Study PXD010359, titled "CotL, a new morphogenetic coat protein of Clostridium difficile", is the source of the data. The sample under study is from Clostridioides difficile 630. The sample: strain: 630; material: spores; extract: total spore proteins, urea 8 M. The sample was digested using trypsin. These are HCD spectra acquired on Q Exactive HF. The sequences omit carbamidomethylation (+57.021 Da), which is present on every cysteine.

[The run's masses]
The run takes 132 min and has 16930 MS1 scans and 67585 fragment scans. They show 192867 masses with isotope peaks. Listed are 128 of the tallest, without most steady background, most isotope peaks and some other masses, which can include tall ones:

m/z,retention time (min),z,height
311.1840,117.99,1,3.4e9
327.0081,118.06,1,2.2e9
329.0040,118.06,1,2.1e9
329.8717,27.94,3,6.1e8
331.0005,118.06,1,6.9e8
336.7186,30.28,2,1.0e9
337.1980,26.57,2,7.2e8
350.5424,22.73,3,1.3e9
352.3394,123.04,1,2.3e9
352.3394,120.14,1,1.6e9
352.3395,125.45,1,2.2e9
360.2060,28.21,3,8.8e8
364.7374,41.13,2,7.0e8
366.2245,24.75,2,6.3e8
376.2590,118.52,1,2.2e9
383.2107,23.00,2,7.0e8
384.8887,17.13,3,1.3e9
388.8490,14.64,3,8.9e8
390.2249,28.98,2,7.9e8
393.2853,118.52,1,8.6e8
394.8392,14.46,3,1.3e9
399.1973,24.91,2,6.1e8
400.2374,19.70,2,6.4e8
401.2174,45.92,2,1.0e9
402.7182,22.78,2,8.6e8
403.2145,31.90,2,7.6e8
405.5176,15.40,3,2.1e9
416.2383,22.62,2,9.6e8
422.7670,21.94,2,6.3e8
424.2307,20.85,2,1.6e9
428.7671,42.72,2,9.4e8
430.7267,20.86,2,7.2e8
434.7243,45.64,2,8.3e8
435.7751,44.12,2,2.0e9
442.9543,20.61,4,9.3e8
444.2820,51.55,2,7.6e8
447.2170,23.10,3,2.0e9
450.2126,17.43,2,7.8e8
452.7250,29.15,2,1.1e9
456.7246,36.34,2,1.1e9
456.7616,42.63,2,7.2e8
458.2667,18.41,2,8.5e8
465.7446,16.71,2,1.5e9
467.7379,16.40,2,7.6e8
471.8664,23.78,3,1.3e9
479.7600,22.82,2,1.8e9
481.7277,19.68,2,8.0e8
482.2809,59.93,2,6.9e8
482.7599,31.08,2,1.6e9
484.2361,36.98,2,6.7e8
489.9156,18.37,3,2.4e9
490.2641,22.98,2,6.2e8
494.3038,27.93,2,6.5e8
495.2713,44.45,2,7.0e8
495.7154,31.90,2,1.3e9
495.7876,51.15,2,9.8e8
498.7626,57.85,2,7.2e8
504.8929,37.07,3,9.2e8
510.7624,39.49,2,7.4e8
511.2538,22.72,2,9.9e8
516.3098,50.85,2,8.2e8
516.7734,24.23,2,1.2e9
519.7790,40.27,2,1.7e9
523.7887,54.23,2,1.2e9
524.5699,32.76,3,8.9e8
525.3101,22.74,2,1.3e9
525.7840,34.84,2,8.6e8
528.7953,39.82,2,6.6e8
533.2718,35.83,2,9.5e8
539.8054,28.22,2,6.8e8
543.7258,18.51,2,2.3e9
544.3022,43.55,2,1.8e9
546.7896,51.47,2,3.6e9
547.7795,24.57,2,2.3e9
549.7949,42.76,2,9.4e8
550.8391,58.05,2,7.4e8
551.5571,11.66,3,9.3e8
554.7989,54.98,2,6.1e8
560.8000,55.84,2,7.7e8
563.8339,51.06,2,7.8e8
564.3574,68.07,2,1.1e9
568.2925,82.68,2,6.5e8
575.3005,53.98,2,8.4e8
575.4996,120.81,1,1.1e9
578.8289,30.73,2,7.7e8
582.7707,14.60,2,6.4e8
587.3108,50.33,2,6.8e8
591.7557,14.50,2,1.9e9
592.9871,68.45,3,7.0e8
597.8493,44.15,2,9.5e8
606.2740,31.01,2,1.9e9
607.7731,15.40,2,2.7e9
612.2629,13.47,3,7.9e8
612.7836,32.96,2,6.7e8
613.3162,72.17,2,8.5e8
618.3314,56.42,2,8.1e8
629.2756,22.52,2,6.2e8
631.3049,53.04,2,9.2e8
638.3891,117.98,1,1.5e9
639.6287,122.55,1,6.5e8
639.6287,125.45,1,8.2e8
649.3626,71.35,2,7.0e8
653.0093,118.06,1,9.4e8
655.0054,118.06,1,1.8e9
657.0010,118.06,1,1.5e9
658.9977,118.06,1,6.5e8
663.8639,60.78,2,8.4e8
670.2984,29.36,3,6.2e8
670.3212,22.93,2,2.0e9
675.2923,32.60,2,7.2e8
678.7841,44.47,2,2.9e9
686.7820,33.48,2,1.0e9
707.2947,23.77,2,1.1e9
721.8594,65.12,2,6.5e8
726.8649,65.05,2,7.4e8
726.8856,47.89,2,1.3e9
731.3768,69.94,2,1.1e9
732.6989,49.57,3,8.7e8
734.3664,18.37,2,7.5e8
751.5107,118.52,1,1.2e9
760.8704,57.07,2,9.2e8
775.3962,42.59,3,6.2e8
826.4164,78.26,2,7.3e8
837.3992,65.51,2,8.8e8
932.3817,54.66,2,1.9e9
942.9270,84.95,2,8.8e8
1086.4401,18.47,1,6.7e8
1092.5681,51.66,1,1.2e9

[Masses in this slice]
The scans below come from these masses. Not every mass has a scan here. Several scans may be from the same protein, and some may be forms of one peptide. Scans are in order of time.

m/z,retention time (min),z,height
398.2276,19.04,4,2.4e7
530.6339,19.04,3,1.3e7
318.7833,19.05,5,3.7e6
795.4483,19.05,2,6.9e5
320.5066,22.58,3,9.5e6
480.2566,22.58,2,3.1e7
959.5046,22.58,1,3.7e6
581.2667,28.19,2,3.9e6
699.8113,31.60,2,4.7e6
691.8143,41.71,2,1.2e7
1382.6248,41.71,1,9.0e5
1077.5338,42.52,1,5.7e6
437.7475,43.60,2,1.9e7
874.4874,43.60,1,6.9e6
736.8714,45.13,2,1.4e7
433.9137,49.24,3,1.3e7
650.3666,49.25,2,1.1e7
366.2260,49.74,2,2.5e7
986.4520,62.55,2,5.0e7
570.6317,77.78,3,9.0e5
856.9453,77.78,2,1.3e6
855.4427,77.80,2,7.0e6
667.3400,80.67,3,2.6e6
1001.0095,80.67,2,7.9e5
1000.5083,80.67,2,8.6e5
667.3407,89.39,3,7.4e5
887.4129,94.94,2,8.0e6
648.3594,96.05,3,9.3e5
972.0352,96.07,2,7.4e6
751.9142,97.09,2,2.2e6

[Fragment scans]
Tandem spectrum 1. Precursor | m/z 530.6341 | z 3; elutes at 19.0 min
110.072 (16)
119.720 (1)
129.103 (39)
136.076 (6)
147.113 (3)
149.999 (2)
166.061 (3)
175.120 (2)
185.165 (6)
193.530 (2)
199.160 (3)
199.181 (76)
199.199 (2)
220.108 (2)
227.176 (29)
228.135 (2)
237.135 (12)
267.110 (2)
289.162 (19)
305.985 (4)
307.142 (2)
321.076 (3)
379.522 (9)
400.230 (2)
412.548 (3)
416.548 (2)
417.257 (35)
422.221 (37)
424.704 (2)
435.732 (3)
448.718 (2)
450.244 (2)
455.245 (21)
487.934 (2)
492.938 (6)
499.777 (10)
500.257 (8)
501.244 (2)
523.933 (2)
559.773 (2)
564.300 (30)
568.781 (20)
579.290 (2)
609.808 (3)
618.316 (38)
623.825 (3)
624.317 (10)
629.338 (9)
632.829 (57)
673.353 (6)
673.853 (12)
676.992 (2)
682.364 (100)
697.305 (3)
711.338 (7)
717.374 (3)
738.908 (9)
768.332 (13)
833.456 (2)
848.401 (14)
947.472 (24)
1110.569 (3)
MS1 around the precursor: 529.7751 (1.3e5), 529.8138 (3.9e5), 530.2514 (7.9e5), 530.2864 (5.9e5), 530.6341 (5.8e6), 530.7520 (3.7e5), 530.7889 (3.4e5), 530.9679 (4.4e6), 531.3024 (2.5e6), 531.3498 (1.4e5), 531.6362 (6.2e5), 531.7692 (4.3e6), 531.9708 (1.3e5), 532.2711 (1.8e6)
Fragment annotation: 147.113 y1 +K, 417.257 y3 +NR, 629.338 y5 +PD, 499.777 y8²⁺ +NVR, 564.300 y9²⁺ +E, 632.829 y10²⁺ +H, 422.221 y10³⁺, 682.364 y11²⁺ +V, 455.245 y11³⁺, 738.908 y12²⁺ +I, 492.938 y12³⁺, 227.176 b2 +LI, 129.103 y1-H2O, 400.230 y3-NH3, 1110.569 y9-NH3, 623.825 y10-H2O²⁺, 624.317 y10-NH3²⁺, 673.353 y11-H2O²⁺, 673.853 y11-NH3²⁺, 199.181 a2, 237.135 int VH, 267.110 int HE, 110.072 immonium H
Best match: LIVHENVRPDNRK (98%)

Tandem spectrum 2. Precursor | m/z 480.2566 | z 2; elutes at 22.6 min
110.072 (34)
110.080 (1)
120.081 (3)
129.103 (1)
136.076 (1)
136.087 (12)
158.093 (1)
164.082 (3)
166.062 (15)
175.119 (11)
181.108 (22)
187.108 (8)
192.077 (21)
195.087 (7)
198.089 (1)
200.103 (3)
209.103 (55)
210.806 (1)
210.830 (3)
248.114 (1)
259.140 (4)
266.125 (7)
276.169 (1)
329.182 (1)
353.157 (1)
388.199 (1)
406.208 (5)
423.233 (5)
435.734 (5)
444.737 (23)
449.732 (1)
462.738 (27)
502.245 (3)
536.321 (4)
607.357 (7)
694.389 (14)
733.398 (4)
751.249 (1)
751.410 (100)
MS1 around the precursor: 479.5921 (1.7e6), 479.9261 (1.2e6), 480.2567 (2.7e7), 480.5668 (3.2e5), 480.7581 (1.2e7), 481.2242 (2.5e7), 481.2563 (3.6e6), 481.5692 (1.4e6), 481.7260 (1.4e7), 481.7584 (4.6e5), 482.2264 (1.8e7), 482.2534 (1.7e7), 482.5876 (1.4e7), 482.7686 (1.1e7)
Fragment annotation: 175.119 y1 +R, 276.169 y2 +T, 423.233 y3 +F, 536.321 y4 +I, 607.357 y5 +A, 694.389 y6 +S, 751.410 y7 +G, 444.737 y8²⁺ +H, 209.103 b2 +AH, 266.125 b3 +G, 353.157 b4 +S, 158.093 y1-NH3, 259.140 y2-NH3, 406.208 y3-NH3, 733.398 y7-H2O, 435.734 y8-H2O²⁺, 248.114 b3-H2O, 181.108 a2, 195.087 int HG, 329.182 int GSAI, 110.072 immonium H, 120.081 immonium F
Best match: AHGSAIFTR (99%)

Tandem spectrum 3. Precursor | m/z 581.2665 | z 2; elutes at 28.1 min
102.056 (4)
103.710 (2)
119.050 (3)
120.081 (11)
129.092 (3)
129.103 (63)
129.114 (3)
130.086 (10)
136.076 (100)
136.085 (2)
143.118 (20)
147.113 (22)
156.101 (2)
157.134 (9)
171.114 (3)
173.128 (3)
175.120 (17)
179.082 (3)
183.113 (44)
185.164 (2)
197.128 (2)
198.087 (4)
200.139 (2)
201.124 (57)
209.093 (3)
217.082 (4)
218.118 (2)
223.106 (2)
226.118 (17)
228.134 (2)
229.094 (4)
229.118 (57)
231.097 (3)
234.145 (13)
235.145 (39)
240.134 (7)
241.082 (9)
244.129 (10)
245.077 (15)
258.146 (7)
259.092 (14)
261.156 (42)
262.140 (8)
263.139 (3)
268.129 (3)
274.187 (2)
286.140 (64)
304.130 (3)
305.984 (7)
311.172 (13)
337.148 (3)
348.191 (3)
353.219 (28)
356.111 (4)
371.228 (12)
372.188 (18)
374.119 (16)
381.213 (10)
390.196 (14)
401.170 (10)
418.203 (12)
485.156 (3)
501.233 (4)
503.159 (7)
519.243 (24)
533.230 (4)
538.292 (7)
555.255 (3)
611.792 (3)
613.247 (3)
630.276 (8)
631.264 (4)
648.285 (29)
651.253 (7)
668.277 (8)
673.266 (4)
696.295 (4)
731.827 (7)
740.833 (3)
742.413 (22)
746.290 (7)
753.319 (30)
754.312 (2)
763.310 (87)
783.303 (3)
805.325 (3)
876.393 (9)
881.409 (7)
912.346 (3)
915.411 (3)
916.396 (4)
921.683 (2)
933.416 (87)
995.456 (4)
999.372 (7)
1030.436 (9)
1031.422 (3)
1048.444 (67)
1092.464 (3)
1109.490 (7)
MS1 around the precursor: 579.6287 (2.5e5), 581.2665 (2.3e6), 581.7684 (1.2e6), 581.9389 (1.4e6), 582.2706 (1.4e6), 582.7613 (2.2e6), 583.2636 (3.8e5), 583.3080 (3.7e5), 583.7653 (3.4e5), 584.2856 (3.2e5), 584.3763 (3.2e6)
Fragment annotation: 147.113 y1 +K, 261.156 y2 +N, 390.196 y3 +E, 519.243 y4 +E, 648.285 y5 +E, 763.310 y6 +D, 876.393 y7 +L, 933.416 y8 +G, 1048.444 y9 +D, 229.118 b2 +LD, 286.140 b3 +G, 129.103 y1-H2O, 130.086 y1-NH3, 244.129 y2-NH3, 372.188 y3-H2O, 501.233 y4-H2O, 630.276 y5-H2O, 746.290 y6-NH3, 915.411 y8-H2O, 916.396 y8-NH3, 1030.436 y9-H2O, 1031.422 y9-NH3, 268.129 b3-H2O, 381.213 b4-H2O, 201.124 a2, 258.146 a3, 143.118 int GL-CO, 171.114 int GL, 217.082 int DE-CO, 231.097 int EE-CO, 241.082 int EE-H2O, 245.077 int DE, 259.092 int EE, 356.111 int DEE-H2O, 374.119 int DEE, 401.170 int DGLD, 503.159 int DEEE, 102.056 immonium E
Best match: LDGLDEEENK (99%)

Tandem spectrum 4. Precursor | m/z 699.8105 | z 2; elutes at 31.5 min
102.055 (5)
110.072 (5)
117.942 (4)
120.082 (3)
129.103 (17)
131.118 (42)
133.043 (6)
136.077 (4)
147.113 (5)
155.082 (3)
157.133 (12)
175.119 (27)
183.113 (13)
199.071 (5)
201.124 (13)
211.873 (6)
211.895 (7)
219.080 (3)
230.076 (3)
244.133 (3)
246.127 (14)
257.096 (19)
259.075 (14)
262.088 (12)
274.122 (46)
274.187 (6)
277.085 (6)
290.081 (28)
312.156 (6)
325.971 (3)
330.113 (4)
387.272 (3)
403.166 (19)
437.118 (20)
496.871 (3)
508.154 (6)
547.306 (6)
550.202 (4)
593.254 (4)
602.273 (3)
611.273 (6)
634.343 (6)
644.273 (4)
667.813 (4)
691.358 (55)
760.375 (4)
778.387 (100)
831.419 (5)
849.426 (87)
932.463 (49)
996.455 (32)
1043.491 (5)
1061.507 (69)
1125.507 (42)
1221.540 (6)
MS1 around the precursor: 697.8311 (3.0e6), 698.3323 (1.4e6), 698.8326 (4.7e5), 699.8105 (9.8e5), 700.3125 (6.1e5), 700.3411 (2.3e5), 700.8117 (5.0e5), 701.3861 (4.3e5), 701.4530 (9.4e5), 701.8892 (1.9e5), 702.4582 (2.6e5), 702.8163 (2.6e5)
Fragment annotation: 175.119 y1 +R, 274.187 y2 +V, 387.272 y3 +I, 547.306 y4 +C, 691.358 y6 +GS, 778.387 y7 +S, 849.426 y8 +A, 996.455 y9 +M(ox), 1125.507 y10 +E, 274.122 b2 +IC, 403.166 b3 +E, 550.202 b4 +M(ox), 760.375 y7-H2O, 831.419 y8-H2O, 932.463 y9-CH4SO, 1061.507 y10-CH4SO, 1221.540 y11-CH4SO, 644.273 b6-CH4SO, 246.127 a2, 667.813 p-CH4SO²⁺, 219.080 int M(ox)A, 259.075 int EM(ox)-H2O, 262.088 int CE-CO, 277.085 int EM(ox), 290.081 int CE, 437.118 int CEM(ox), 508.154 int CEM(ox)A, 102.055 immonium E, 133.043 immonium C(cam)
Best match: ICEM(ox)ASGSCIVR (99%)

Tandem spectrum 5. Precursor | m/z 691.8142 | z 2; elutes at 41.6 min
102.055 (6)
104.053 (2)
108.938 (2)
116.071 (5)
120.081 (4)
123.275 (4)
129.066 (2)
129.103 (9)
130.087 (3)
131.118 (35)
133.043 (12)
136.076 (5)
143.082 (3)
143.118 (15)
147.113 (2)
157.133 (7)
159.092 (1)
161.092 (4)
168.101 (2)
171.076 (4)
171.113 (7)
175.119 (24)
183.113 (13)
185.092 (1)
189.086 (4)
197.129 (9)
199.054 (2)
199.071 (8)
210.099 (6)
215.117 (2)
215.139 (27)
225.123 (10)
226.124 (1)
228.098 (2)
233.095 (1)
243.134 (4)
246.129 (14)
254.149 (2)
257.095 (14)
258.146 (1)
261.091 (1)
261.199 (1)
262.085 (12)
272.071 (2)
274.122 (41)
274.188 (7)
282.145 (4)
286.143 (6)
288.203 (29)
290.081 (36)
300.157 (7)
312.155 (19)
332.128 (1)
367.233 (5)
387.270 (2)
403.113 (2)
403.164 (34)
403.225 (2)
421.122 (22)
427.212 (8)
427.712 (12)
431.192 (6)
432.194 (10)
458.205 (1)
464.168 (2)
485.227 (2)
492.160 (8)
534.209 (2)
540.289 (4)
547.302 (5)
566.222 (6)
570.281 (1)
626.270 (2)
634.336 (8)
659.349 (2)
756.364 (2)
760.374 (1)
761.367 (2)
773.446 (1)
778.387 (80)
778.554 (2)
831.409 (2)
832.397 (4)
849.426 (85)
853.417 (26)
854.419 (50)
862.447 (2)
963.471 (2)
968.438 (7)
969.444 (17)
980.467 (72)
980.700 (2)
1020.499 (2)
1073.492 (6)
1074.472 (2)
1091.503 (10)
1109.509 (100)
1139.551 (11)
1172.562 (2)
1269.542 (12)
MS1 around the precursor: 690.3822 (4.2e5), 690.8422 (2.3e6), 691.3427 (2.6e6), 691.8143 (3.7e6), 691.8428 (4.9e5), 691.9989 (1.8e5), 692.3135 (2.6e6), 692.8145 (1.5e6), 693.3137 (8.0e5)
Compared with scan 4, the neutral mass is about 15.99 Da lighter. The peaks in common include scan 4's b2, b3, y1, y2, y3, y4, y7 and y8. Moved by the same mass: scan 4's b4 to 534.209, y9 to 980.467, y10 to 1109.509.
Fragment annotation: 175.119 y1 +R, 274.188 y2 +V, 387.270 y3 +I, 547.302 y4 +C, 634.336 y5 +S, 778.387 y7 +SG, 849.426 y8 +A, 980.467 y9 +M, 1109.509 y10 +E, 1269.542 y11 +C, 274.122 b2 +IC, 403.164 b3 +E, 534.209 b4 +M, 760.374 y7-H2O, 761.367 y7-NH3, 831.409 y8-H2O, 832.397 y8-NH3, 1091.503 y10-H2O, 626.270 y11-H2O²⁺, 246.129 a2, 233.095 int EM-CO, 261.091 int EM, 262.085 int CE-CO, 272.071 int CE-H2O, 290.081 int CE, 332.128 int EMA, 403.113 int CEM-H2O, 421.122 int CEM, 492.160 int CEMA, 102.055 immonium E, 104.053 immonium M, 133.043 immonium C(cam)
Best match: ICEMASGSCIVR (99%)

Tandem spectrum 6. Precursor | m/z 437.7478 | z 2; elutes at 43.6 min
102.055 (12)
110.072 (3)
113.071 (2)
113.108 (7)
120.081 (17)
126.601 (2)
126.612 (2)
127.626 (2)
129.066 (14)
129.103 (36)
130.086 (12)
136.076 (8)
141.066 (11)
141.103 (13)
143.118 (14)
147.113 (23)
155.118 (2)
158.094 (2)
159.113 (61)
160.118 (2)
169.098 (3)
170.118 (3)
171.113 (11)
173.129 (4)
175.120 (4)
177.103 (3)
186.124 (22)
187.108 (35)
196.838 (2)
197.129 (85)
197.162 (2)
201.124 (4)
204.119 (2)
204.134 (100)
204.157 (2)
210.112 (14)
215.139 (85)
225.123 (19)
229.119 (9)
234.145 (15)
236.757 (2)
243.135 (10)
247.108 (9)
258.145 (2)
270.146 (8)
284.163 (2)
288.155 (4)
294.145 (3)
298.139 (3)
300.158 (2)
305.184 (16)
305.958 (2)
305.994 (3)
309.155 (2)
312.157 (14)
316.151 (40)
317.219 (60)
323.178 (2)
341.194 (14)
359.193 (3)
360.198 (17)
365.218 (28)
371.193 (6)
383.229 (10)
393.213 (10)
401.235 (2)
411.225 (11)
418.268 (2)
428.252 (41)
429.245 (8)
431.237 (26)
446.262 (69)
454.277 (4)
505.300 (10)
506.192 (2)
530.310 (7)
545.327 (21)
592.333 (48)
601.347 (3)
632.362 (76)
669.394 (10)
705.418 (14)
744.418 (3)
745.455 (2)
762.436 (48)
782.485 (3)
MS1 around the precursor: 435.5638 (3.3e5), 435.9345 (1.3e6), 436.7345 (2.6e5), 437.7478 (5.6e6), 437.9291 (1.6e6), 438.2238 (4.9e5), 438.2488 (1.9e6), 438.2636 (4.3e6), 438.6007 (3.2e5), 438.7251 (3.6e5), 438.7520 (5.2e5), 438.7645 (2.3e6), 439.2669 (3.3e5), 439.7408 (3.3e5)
Fragment annotation: 147.113 y1 +K, 204.134 y2 +G, 317.219 y3 +I, 446.262 y4 +E, 545.327 y5 +V, 632.362 y6 +S, 243.135 b2 +EL, 129.103 y1-H2O, 130.086 y1-NH3, 186.124 y2-H2O, 187.108 y2-NH3, 428.252 y4-H2O, 225.123 b2-H2O, 312.157 b3-H2O, 411.225 b4-H2O, 102.055 a1, 215.139 a2, 143.118 int IG-CO, 171.113 int IG, 173.129 int LS-CO, 201.124 int LS, 229.119 int VE, 298.139 int SVE-H2O, 300.158 int EIG, 316.151 int SVE
Best match: ELSVEIGK (99%)

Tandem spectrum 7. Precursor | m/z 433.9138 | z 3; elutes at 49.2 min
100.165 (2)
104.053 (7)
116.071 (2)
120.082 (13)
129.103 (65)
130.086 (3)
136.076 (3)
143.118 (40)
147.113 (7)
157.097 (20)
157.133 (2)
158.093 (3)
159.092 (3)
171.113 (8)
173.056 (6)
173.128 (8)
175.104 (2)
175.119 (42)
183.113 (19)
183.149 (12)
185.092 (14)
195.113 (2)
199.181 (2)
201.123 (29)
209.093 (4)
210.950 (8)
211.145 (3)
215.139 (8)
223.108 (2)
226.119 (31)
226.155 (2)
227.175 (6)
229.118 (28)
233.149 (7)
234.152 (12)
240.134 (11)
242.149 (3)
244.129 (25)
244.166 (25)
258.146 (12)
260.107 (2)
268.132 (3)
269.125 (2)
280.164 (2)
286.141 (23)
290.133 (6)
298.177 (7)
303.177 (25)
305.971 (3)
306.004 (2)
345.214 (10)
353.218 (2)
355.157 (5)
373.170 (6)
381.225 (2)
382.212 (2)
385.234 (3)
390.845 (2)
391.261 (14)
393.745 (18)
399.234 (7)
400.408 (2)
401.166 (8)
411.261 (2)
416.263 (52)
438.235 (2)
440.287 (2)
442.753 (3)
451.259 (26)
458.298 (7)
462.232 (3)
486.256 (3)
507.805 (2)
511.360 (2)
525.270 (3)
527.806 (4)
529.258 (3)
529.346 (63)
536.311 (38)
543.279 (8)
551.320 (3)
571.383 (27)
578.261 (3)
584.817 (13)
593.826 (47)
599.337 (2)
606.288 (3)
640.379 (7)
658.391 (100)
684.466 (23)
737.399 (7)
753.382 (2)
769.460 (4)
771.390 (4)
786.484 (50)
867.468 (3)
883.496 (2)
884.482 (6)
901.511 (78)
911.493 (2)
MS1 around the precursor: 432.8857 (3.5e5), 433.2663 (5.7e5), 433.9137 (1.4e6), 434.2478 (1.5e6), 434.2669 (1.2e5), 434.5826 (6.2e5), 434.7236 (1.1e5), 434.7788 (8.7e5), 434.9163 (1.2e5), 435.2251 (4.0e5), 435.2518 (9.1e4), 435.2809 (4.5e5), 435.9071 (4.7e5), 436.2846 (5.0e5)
Fragment annotation: 175.119 y1 +R, 303.177 y2 +Q, 416.263 y3 +L, 529.346 y4 +I, 658.391 y5 +E, 786.484 y6 +K, 393.745 y6²⁺, 901.511 y7 +D, 451.259 y7²⁺, 507.805 y8²⁺ +I, 536.311 y9²⁺ +G, 593.826 y10²⁺ +D, 229.118 b2 +ID, 286.141 b3 +G, 771.390 b7, 884.482 b8 +I, 158.093 y1-NH3, 399.234 y3-NH3, 640.379 y5-H2O, 769.460 y6-NH3, 385.234 y6-NH3²⁺, 883.496 y7-H2O, 584.817 y10-H2O²⁺, 268.132 b3-H2O, 753.382 b7-H2O, 201.123 a2, 258.146 a3, 143.118 int GI-CO, 171.113 int GI, 173.056 int DG, 199.181 int IL-CO, 227.175 int IL, 242.149 int LQ, 244.129 int DK, 373.170 int DKE, 401.166 int DGID, 486.256 int IDKE
Best match: IDGIDKEILQR (99%)
Likely also present: SPILITPK/2 at m/z 434.78, with 147.113 y1, 185.092 b2, 244.166 y2, 298.177 b3, 345.214 y3, 411.261 b4, 458.298 y4, 571.383 y5, 684.466 y6

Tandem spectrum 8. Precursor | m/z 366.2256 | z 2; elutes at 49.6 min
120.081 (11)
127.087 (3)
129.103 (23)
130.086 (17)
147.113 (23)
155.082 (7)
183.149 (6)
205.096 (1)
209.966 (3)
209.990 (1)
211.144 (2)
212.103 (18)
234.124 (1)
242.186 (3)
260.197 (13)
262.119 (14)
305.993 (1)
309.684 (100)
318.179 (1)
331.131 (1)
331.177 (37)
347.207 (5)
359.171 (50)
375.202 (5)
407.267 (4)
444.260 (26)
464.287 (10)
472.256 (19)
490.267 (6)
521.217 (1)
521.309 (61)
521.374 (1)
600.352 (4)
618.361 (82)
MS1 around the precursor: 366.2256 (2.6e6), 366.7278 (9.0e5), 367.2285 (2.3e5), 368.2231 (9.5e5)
Fragment annotation: 147.113 y1 +K, 260.197 y2 +L, 407.267 y3 +F, 464.287 y4 +G, 521.309 y5 +G, 618.361 y6 +P, 309.684 y6²⁺, 211.144 b2 +IP, 472.256 b5 +GGF, 129.103 y1-H2O, 130.086 y1-NH3, 242.186 y2-H2O, 183.149 a2, 444.260 a5, 127.087 int PG-CO, 155.082 int PG, 205.096 int GF, 212.103 int PGG, 262.119 int GGF, 318.179 int GFL, 359.171 int PGGF, 375.202 int GGFL, 120.081 immonium F
Best match: IPGGFLK (99%)

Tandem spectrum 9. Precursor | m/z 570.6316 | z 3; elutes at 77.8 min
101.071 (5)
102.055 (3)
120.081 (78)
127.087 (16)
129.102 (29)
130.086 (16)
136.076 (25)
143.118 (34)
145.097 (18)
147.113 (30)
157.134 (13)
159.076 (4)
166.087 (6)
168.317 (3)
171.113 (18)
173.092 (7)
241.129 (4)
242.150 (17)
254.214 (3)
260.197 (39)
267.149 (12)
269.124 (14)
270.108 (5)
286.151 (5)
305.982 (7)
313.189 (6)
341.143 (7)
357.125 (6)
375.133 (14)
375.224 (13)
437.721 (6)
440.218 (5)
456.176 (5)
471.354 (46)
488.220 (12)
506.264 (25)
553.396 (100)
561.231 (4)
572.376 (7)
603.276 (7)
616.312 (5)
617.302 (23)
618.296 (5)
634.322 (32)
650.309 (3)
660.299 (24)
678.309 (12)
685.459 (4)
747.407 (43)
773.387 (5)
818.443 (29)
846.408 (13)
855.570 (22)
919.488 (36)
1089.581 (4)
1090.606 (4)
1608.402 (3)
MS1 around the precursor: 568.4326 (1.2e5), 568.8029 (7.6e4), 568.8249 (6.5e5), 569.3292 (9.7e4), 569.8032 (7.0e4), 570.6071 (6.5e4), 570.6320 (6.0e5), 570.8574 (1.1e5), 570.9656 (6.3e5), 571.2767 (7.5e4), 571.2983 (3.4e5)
Fragment annotation: 147.113 y1 +K, 260.197 y2 +I, 375.224 y3 +D, 506.264 y4 +M, 634.322 y5 +Q, 747.407 y6 +I, 818.443 y7 +A, 919.488 y8 +T, 171.113 b2 +VA, 678.309 b7, 129.102 y1-H2O, 130.086 y1-NH3, 616.312 y5-H2O, 440.218 b5-H2O, 603.276 b6-H2O, 660.299 b7-H2O, 773.387 b8-H2O, 143.118 a2, 145.097 int TA-CO, 159.076 int GT, 173.092 int TA, 242.150 int IQ, 313.189 int AIQ, 375.133 int QMD, 488.220 int IQMD, 101.071 immonium Q, 102.055 immonium E, 136.076 immonium Y
Best match: VAGTEYGITAIQMDIK (99%)

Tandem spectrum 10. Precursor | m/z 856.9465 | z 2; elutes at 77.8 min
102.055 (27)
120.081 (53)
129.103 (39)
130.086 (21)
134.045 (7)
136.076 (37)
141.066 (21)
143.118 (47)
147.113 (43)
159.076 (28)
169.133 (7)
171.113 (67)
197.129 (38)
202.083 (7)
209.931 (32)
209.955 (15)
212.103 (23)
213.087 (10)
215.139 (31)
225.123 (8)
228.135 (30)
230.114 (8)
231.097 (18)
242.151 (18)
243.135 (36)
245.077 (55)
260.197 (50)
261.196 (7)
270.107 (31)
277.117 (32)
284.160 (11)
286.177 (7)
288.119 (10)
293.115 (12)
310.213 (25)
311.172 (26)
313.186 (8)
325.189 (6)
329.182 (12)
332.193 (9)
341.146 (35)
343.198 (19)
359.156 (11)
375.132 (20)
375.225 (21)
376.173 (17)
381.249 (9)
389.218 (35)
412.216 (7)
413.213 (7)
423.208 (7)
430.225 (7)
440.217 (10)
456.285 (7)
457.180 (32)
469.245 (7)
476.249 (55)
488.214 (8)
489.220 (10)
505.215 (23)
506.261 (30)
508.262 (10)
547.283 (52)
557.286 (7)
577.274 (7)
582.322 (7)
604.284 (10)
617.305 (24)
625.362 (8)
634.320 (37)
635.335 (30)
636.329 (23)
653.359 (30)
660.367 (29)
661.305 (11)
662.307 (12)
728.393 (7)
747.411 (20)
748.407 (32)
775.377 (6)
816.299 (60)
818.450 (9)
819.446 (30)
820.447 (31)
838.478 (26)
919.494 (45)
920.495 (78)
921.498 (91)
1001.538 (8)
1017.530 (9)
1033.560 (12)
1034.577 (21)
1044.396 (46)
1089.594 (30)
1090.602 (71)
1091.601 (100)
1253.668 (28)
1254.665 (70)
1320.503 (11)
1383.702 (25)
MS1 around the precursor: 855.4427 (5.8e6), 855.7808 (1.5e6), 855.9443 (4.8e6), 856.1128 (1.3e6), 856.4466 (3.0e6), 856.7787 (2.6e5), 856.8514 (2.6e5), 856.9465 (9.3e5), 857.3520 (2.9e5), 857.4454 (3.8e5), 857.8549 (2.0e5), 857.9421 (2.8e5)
Fragment annotation: 147.113 y1 +K, 260.197 y2 +I, 375.225 y3 +D, 506.261 y4 +M, 634.320 y5 +Q, 747.411 y6 +I, 818.450 y7 +A, 919.494 y8 +T, 1089.594 y10 +GI, 171.113 b2 +VA, 228.135 b3 +G, 329.182 b4 +T, 129.103 y1-H2O, 130.086 y1-NH3, 311.172 b4-H2O, 440.217 b5-H2O, 143.118 a2, 212.103 int AGT-H2O, 230.114 int AGT, 270.107 int GTE-H2O, 286.177 int ITA, 288.119 int GTE, 313.186 int AIQ, 343.198 int GITA, 359.156 int AGTE, 375.132 int QMD, 102.055 immonium E, 136.076 immonium Y, 748.407 y6+i, 819.446 y7+i, 820.447 y7+2i, 920.495 y8+i, 921.498 y8+2i, 1090.602 y10+i, 1091.601 y10+2i
Best match: VAGTEYGITAIQMDIK with an M+3 precursor (99%)

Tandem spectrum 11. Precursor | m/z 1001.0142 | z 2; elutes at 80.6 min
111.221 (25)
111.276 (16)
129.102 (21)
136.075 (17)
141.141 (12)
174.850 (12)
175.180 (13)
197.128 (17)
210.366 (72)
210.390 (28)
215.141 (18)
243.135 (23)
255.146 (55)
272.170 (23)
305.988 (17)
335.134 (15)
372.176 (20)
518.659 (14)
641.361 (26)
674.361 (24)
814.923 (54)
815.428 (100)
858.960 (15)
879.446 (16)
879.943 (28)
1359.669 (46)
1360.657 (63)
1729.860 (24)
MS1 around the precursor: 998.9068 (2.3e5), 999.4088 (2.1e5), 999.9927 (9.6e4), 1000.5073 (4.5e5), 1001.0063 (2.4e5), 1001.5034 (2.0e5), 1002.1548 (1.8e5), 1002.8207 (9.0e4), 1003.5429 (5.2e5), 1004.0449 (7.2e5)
Fragment annotation: 272.170 y2 +PR, 674.361 y6, 1359.669 y11, 814.923 y13²⁺ +IR, 879.446 y14²⁺ +E, 243.135 b2 +LE, 372.176 b3 +E, 641.361 b5 +IR, 255.146 y2-NH3, 215.141 a2, 815.428 y13²⁺+i, 879.943 y14²⁺+i
Best match: LEEIRPIWCETGMIPR with an M+1 precursor (85%)

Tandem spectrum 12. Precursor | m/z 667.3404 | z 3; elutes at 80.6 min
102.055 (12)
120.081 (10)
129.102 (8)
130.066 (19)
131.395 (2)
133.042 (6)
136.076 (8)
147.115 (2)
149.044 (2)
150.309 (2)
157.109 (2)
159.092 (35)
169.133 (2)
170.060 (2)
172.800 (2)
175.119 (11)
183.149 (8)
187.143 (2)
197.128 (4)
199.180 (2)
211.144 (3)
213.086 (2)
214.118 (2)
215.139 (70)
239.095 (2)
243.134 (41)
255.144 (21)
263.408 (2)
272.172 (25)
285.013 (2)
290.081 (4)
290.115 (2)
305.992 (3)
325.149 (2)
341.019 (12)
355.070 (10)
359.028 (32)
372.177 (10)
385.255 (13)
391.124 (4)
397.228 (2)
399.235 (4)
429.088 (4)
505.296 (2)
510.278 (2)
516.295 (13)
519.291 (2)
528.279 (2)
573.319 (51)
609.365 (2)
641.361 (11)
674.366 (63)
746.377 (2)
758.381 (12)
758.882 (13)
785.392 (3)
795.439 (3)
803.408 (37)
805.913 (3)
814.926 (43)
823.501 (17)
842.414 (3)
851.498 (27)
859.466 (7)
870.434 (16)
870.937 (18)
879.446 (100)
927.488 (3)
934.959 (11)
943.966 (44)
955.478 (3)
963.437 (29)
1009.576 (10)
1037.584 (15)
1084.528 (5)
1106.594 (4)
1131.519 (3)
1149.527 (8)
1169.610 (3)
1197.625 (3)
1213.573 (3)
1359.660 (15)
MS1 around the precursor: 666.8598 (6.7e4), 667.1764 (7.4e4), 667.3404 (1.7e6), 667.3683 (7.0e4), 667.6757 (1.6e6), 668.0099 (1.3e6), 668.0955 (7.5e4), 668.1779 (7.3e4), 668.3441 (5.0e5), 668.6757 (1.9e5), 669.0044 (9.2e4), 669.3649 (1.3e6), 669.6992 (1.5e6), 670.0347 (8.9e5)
Fragment annotation: 175.119 y1 +R, 272.172 y2 +P, 385.255 y3 +I, 516.295 y4 +M, 573.319 y5 +G, 674.366 y6 +T, 803.408 y7 +E, 963.437 y8 +C, 1149.527 y9 +W, 1359.660 y11 +PI, 758.381 y12²⁺ +R, 814.926 y13²⁺ +I, 879.446 y14²⁺ +E, 943.966 y15²⁺ +E, 243.134 b2 +LE, 372.177 b3 +E, 641.361 b5 +IR, 851.498 b7 +PI, 1037.584 b8 +W, 519.291 b8²⁺, 157.109 y1-H2O, 255.144 y2-NH3, 785.392 y7-H2O, 805.913 y13-H2O²⁺, 870.434 y14-H2O²⁺, 870.937 y14-NH3²⁺, 934.959 y15-H2O²⁺, 215.139 a2, 823.501 a7, 183.149 int PI-CO, 211.144 int PI, 290.081 int CE, 290.115 int TGM, 399.235 int EIR, 528.279 int EEIR, 102.055 immonium E, 133.042 immonium C(cam), 159.092 immonium W, 758.882 y12²⁺+i
Best match: LEEIRPIWCETGMIPR (99%)

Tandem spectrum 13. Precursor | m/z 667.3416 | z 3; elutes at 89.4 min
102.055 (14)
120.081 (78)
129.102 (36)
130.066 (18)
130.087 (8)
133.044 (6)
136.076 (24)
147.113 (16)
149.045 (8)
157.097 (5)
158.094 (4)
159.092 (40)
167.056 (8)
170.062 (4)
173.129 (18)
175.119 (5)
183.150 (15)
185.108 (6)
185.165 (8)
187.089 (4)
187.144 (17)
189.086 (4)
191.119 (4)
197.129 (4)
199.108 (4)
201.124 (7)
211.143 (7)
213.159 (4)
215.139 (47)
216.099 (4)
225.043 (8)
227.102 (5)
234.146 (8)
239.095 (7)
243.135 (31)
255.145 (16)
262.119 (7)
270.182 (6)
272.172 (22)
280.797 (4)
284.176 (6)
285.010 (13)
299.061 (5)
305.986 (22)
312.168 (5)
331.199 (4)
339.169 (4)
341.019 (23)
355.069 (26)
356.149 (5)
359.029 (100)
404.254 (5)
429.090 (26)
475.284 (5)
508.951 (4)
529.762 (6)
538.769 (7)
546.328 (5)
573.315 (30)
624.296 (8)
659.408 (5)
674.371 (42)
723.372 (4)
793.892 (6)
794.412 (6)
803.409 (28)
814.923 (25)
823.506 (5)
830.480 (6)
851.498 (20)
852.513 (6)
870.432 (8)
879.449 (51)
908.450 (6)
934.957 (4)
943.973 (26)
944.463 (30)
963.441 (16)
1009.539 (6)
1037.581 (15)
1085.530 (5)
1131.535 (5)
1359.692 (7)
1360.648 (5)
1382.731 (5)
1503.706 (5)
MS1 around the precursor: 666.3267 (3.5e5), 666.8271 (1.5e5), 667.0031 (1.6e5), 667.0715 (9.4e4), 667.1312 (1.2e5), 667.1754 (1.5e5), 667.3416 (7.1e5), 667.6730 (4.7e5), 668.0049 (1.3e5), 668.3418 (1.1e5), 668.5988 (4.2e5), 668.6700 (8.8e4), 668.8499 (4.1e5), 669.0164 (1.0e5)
The same precursor as scan 12, but 9 min later. Shared peaks include that scan's y2, y5, y6, y7, y8, y13²⁺, y14²⁺ and y15²⁺.
Fragment annotation: 175.119 y1 +R, 272.172 y2 +P, 573.315 y5 +GMI, 674.371 y6 +T, 803.409 y7 +E, 963.441 y8 +C, 814.923 y13²⁺, 879.449 y14²⁺ +E, 943.973 y15²⁺ +E, 243.135 b2 +LE, 851.498 b7, 1037.581 b8 +W, 158.094 y1-NH3, 255.145 y2-NH3, 870.432 y14-H2O²⁺, 934.957 y15-H2O²⁺, 215.139 a2, 823.506 a7, 102.055 immonium E, 133.044 immonium C(cam), 159.092 immonium W
Best match: LEEIRPIWCETGMIPR (99%)

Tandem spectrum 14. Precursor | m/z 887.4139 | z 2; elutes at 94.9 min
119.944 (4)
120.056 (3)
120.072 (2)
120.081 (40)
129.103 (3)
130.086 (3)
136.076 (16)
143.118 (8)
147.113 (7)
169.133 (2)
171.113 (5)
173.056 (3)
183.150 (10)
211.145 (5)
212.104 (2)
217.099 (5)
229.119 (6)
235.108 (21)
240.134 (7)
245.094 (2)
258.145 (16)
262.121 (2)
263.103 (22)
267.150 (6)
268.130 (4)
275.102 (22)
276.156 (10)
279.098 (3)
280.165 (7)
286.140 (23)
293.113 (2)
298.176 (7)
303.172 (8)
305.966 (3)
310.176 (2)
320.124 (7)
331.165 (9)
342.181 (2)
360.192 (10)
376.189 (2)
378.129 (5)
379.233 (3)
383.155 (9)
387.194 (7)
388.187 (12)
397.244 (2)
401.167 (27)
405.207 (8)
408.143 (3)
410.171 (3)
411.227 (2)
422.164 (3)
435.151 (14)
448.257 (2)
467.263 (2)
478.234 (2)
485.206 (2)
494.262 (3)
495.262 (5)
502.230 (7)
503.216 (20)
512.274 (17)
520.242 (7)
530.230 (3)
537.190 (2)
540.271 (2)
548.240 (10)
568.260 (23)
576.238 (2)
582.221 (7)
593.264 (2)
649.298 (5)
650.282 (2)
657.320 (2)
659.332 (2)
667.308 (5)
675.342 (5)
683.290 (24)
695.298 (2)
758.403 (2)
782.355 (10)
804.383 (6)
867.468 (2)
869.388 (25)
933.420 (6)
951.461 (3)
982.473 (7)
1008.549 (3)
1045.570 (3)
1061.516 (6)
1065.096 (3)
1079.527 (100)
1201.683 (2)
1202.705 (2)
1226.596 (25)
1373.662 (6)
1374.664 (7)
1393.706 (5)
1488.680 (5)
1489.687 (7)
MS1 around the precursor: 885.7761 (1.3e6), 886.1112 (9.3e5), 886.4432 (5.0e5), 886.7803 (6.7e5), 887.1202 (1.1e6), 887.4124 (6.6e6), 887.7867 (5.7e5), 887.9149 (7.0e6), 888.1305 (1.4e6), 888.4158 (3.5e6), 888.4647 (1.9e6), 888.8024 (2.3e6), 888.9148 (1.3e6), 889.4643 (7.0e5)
Fragment annotation: 147.113 y1 +K, 276.156 y2 +E, 568.260 y4 +YE, 683.290 y5 +D, 782.355 y6 +V, 869.388 y7 +S, 982.473 y8 +L, 1079.527 y9 +P, 540.271 y9²⁺, 1226.596 y10 +F, 1373.662 y11 +F, 1488.680 y12 +D, 173.056 b2 +DG, 286.140 b3 +I, 401.167 b4 +D, 548.240 b5 +F, 695.298 b6 +F, 129.103 y1-H2O, 130.086 y1-NH3, 1061.516 y9-H2O, 268.130 b3-H2O, 383.155 b4-H2O, 530.230 b5-H2O, 258.145 a3, 520.242 a5, 667.308 a6, 143.118 int GI-CO, 171.113 int GI, 183.150 int PL-CO, 211.145 int PL, 229.119 int ID, 235.108 int DF-CO, 263.103 int DF, 275.102 int YE-H2O, 279.098 int DY, 280.165 int PLS-H2O, 293.113 int YE, 298.176 int PLS, 376.189 int IDF, 397.244 int PLSV, 408.143 int DYE, 410.171 int DFF, 512.274 int PLSVD, 120.081 immonium F, 136.076 immonium Y, 1374.664 y11+i, 1489.687 y12+i
Best match: DGIDFFPLSVDYEEK (99%)

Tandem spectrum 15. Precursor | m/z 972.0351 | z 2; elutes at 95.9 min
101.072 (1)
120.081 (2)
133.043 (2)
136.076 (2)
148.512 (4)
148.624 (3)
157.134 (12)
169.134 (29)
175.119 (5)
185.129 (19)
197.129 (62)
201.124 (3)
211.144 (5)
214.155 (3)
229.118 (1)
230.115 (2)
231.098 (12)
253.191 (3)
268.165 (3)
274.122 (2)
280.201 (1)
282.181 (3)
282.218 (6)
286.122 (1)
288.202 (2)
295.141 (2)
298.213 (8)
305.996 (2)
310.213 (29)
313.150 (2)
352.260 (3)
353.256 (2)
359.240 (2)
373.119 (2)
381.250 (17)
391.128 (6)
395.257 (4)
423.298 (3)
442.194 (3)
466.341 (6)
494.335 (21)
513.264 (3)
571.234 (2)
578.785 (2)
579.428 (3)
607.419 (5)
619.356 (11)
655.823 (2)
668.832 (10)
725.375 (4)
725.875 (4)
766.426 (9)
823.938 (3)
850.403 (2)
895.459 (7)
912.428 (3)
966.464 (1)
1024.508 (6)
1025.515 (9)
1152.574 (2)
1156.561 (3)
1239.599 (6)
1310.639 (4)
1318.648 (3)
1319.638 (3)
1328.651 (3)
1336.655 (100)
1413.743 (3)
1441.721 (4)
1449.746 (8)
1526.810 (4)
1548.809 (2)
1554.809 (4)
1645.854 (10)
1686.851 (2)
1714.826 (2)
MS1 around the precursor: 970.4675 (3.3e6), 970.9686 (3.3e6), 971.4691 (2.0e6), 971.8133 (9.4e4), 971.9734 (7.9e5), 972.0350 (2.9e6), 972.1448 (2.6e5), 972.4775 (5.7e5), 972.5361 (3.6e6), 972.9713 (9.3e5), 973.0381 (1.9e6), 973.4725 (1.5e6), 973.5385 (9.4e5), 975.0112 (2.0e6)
Fragment annotation: 175.119 y1 +R, 288.202 y2 +I, 359.240 y3 +A, 619.356 y5 +PY, 766.426 y6 +F, 1024.508 y8 +EE, 1152.574 y9 +Q, 1239.599 y10 +S, 1336.655 y11 +P, 668.832 y11²⁺, 1449.746 y12 +I, 725.375 y12²⁺, 1548.809 y13 +V, 1645.854 y14 +P, 185.129 b2 +AL, 298.213 b3 +L, 494.335 b5 +PV, 607.419 b6 +I, 1318.648 y11-H2O, 1319.638 y11-NH3, 280.201 b3-H2O, 157.134 a2, 466.341 a5, 579.428 a6, 169.134 int PV-CO, 197.129 int PV, 211.144 int LP, 295.141 int PSQ-H2O, 310.213 int LPV, 313.150 int PSQ, 423.298 int LLPV, 442.194 int PSQE, 571.234 int PSQEE, 101.072 immonium Q, 120.081 immonium F, 136.076 immonium Y, 725.875 y12²⁺+i
Best match: ALLPVIPSQEEFPYAIR (99%)

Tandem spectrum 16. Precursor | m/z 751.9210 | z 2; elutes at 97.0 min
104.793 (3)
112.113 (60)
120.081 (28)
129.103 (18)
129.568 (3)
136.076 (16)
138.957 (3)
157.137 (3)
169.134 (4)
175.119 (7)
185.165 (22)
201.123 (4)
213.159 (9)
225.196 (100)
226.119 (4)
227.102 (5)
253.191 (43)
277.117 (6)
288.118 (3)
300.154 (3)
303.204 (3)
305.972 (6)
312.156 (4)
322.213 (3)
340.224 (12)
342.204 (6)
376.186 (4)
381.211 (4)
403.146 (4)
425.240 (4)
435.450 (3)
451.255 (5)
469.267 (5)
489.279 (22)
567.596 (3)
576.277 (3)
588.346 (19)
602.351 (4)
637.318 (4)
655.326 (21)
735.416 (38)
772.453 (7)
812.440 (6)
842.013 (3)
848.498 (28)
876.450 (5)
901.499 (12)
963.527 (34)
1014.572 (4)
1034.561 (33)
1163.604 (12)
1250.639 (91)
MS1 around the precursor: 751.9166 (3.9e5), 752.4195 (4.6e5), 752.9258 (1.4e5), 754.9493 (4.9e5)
Fragment annotation: 303.204 y3 +VGK, 772.453 y8, 451.255 y9²⁺ +E, 1014.572 y10 +I, 213.159 b2 +IV, 342.204 b3 +E, 489.279 b4 +F, 602.351 b5 +I, 901.499 b8 +EGI, 129.103 y1-H2O, 185.165 a2, 120.081 immonium F
Best match: IVEFIEGIVAEVGK (90%)

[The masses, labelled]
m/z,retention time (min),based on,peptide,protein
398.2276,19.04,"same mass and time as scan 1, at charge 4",LIVHENVRPDNRK,pnp
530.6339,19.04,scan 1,LIVHENVRPDNRK,pnp
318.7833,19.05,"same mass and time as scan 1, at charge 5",LIVHENVRPDNRK,pnp
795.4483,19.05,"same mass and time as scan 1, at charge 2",LIVHENVRPDNRK,pnp
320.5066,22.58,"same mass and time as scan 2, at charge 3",AHGSAIFTR,pnp
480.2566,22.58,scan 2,AHGSAIFTR,pnp
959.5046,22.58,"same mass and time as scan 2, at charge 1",AHGSAIFTR,pnp
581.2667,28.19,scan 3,LDGLDEEENK,pnp
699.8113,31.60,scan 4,ICEM(ox)ASGSCIVR,pnp
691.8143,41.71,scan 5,ICEMASGSCIVR,pnp
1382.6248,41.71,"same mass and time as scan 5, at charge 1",ICEMASGSCIVR,pnp
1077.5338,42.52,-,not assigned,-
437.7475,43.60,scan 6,ELSVEIGK,pnp
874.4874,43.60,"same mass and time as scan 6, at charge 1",ELSVEIGK,pnp
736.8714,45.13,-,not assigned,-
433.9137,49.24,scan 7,IDGIDKEILQR,pnp
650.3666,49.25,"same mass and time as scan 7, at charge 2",IDGIDKEILQR,pnp
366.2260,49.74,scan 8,IPGGFLK,pnp
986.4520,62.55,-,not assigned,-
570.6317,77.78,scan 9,VAGTEYGITAIQMDIK,pnp
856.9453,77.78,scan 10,VAGTEYGITAIQMDIK with an M+3 precursor,pnp
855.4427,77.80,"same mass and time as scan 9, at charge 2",VAGTEYGITAIQMDIK,pnp
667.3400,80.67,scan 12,LEEIRPIWCETGMIPR,pnp
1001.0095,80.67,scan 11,LEEIRPIWCETGMIPR with an M+1 precursor,pnp
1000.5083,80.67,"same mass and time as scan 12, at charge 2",LEEIRPIWCETGMIPR,pnp
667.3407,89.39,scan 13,LEEIRPIWCETGMIPR,pnp
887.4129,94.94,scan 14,DGIDFFPLSVDYEEK,pnp
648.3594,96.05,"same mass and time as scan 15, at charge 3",ALLPVIPSQEEFPYAIR,pnp
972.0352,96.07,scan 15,ALLPVIPSQEEFPYAIR,pnp
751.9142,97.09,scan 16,IVEFIEGIVAEVGK,pnp

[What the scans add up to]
- Scans 1, 2, 3, 4, 5, 6, 7, 8, 9, 10, 11, 12, 13, 14, 15 and 16: 12 peptides of Polyribonucleotide nucleotidyltransferase (pnp, Q18BI4). These scans cover residues 15-34, 52-66, 73-79, 215-228, 310-347, 367-376, 412-428 and 497-523 of its 703 residues.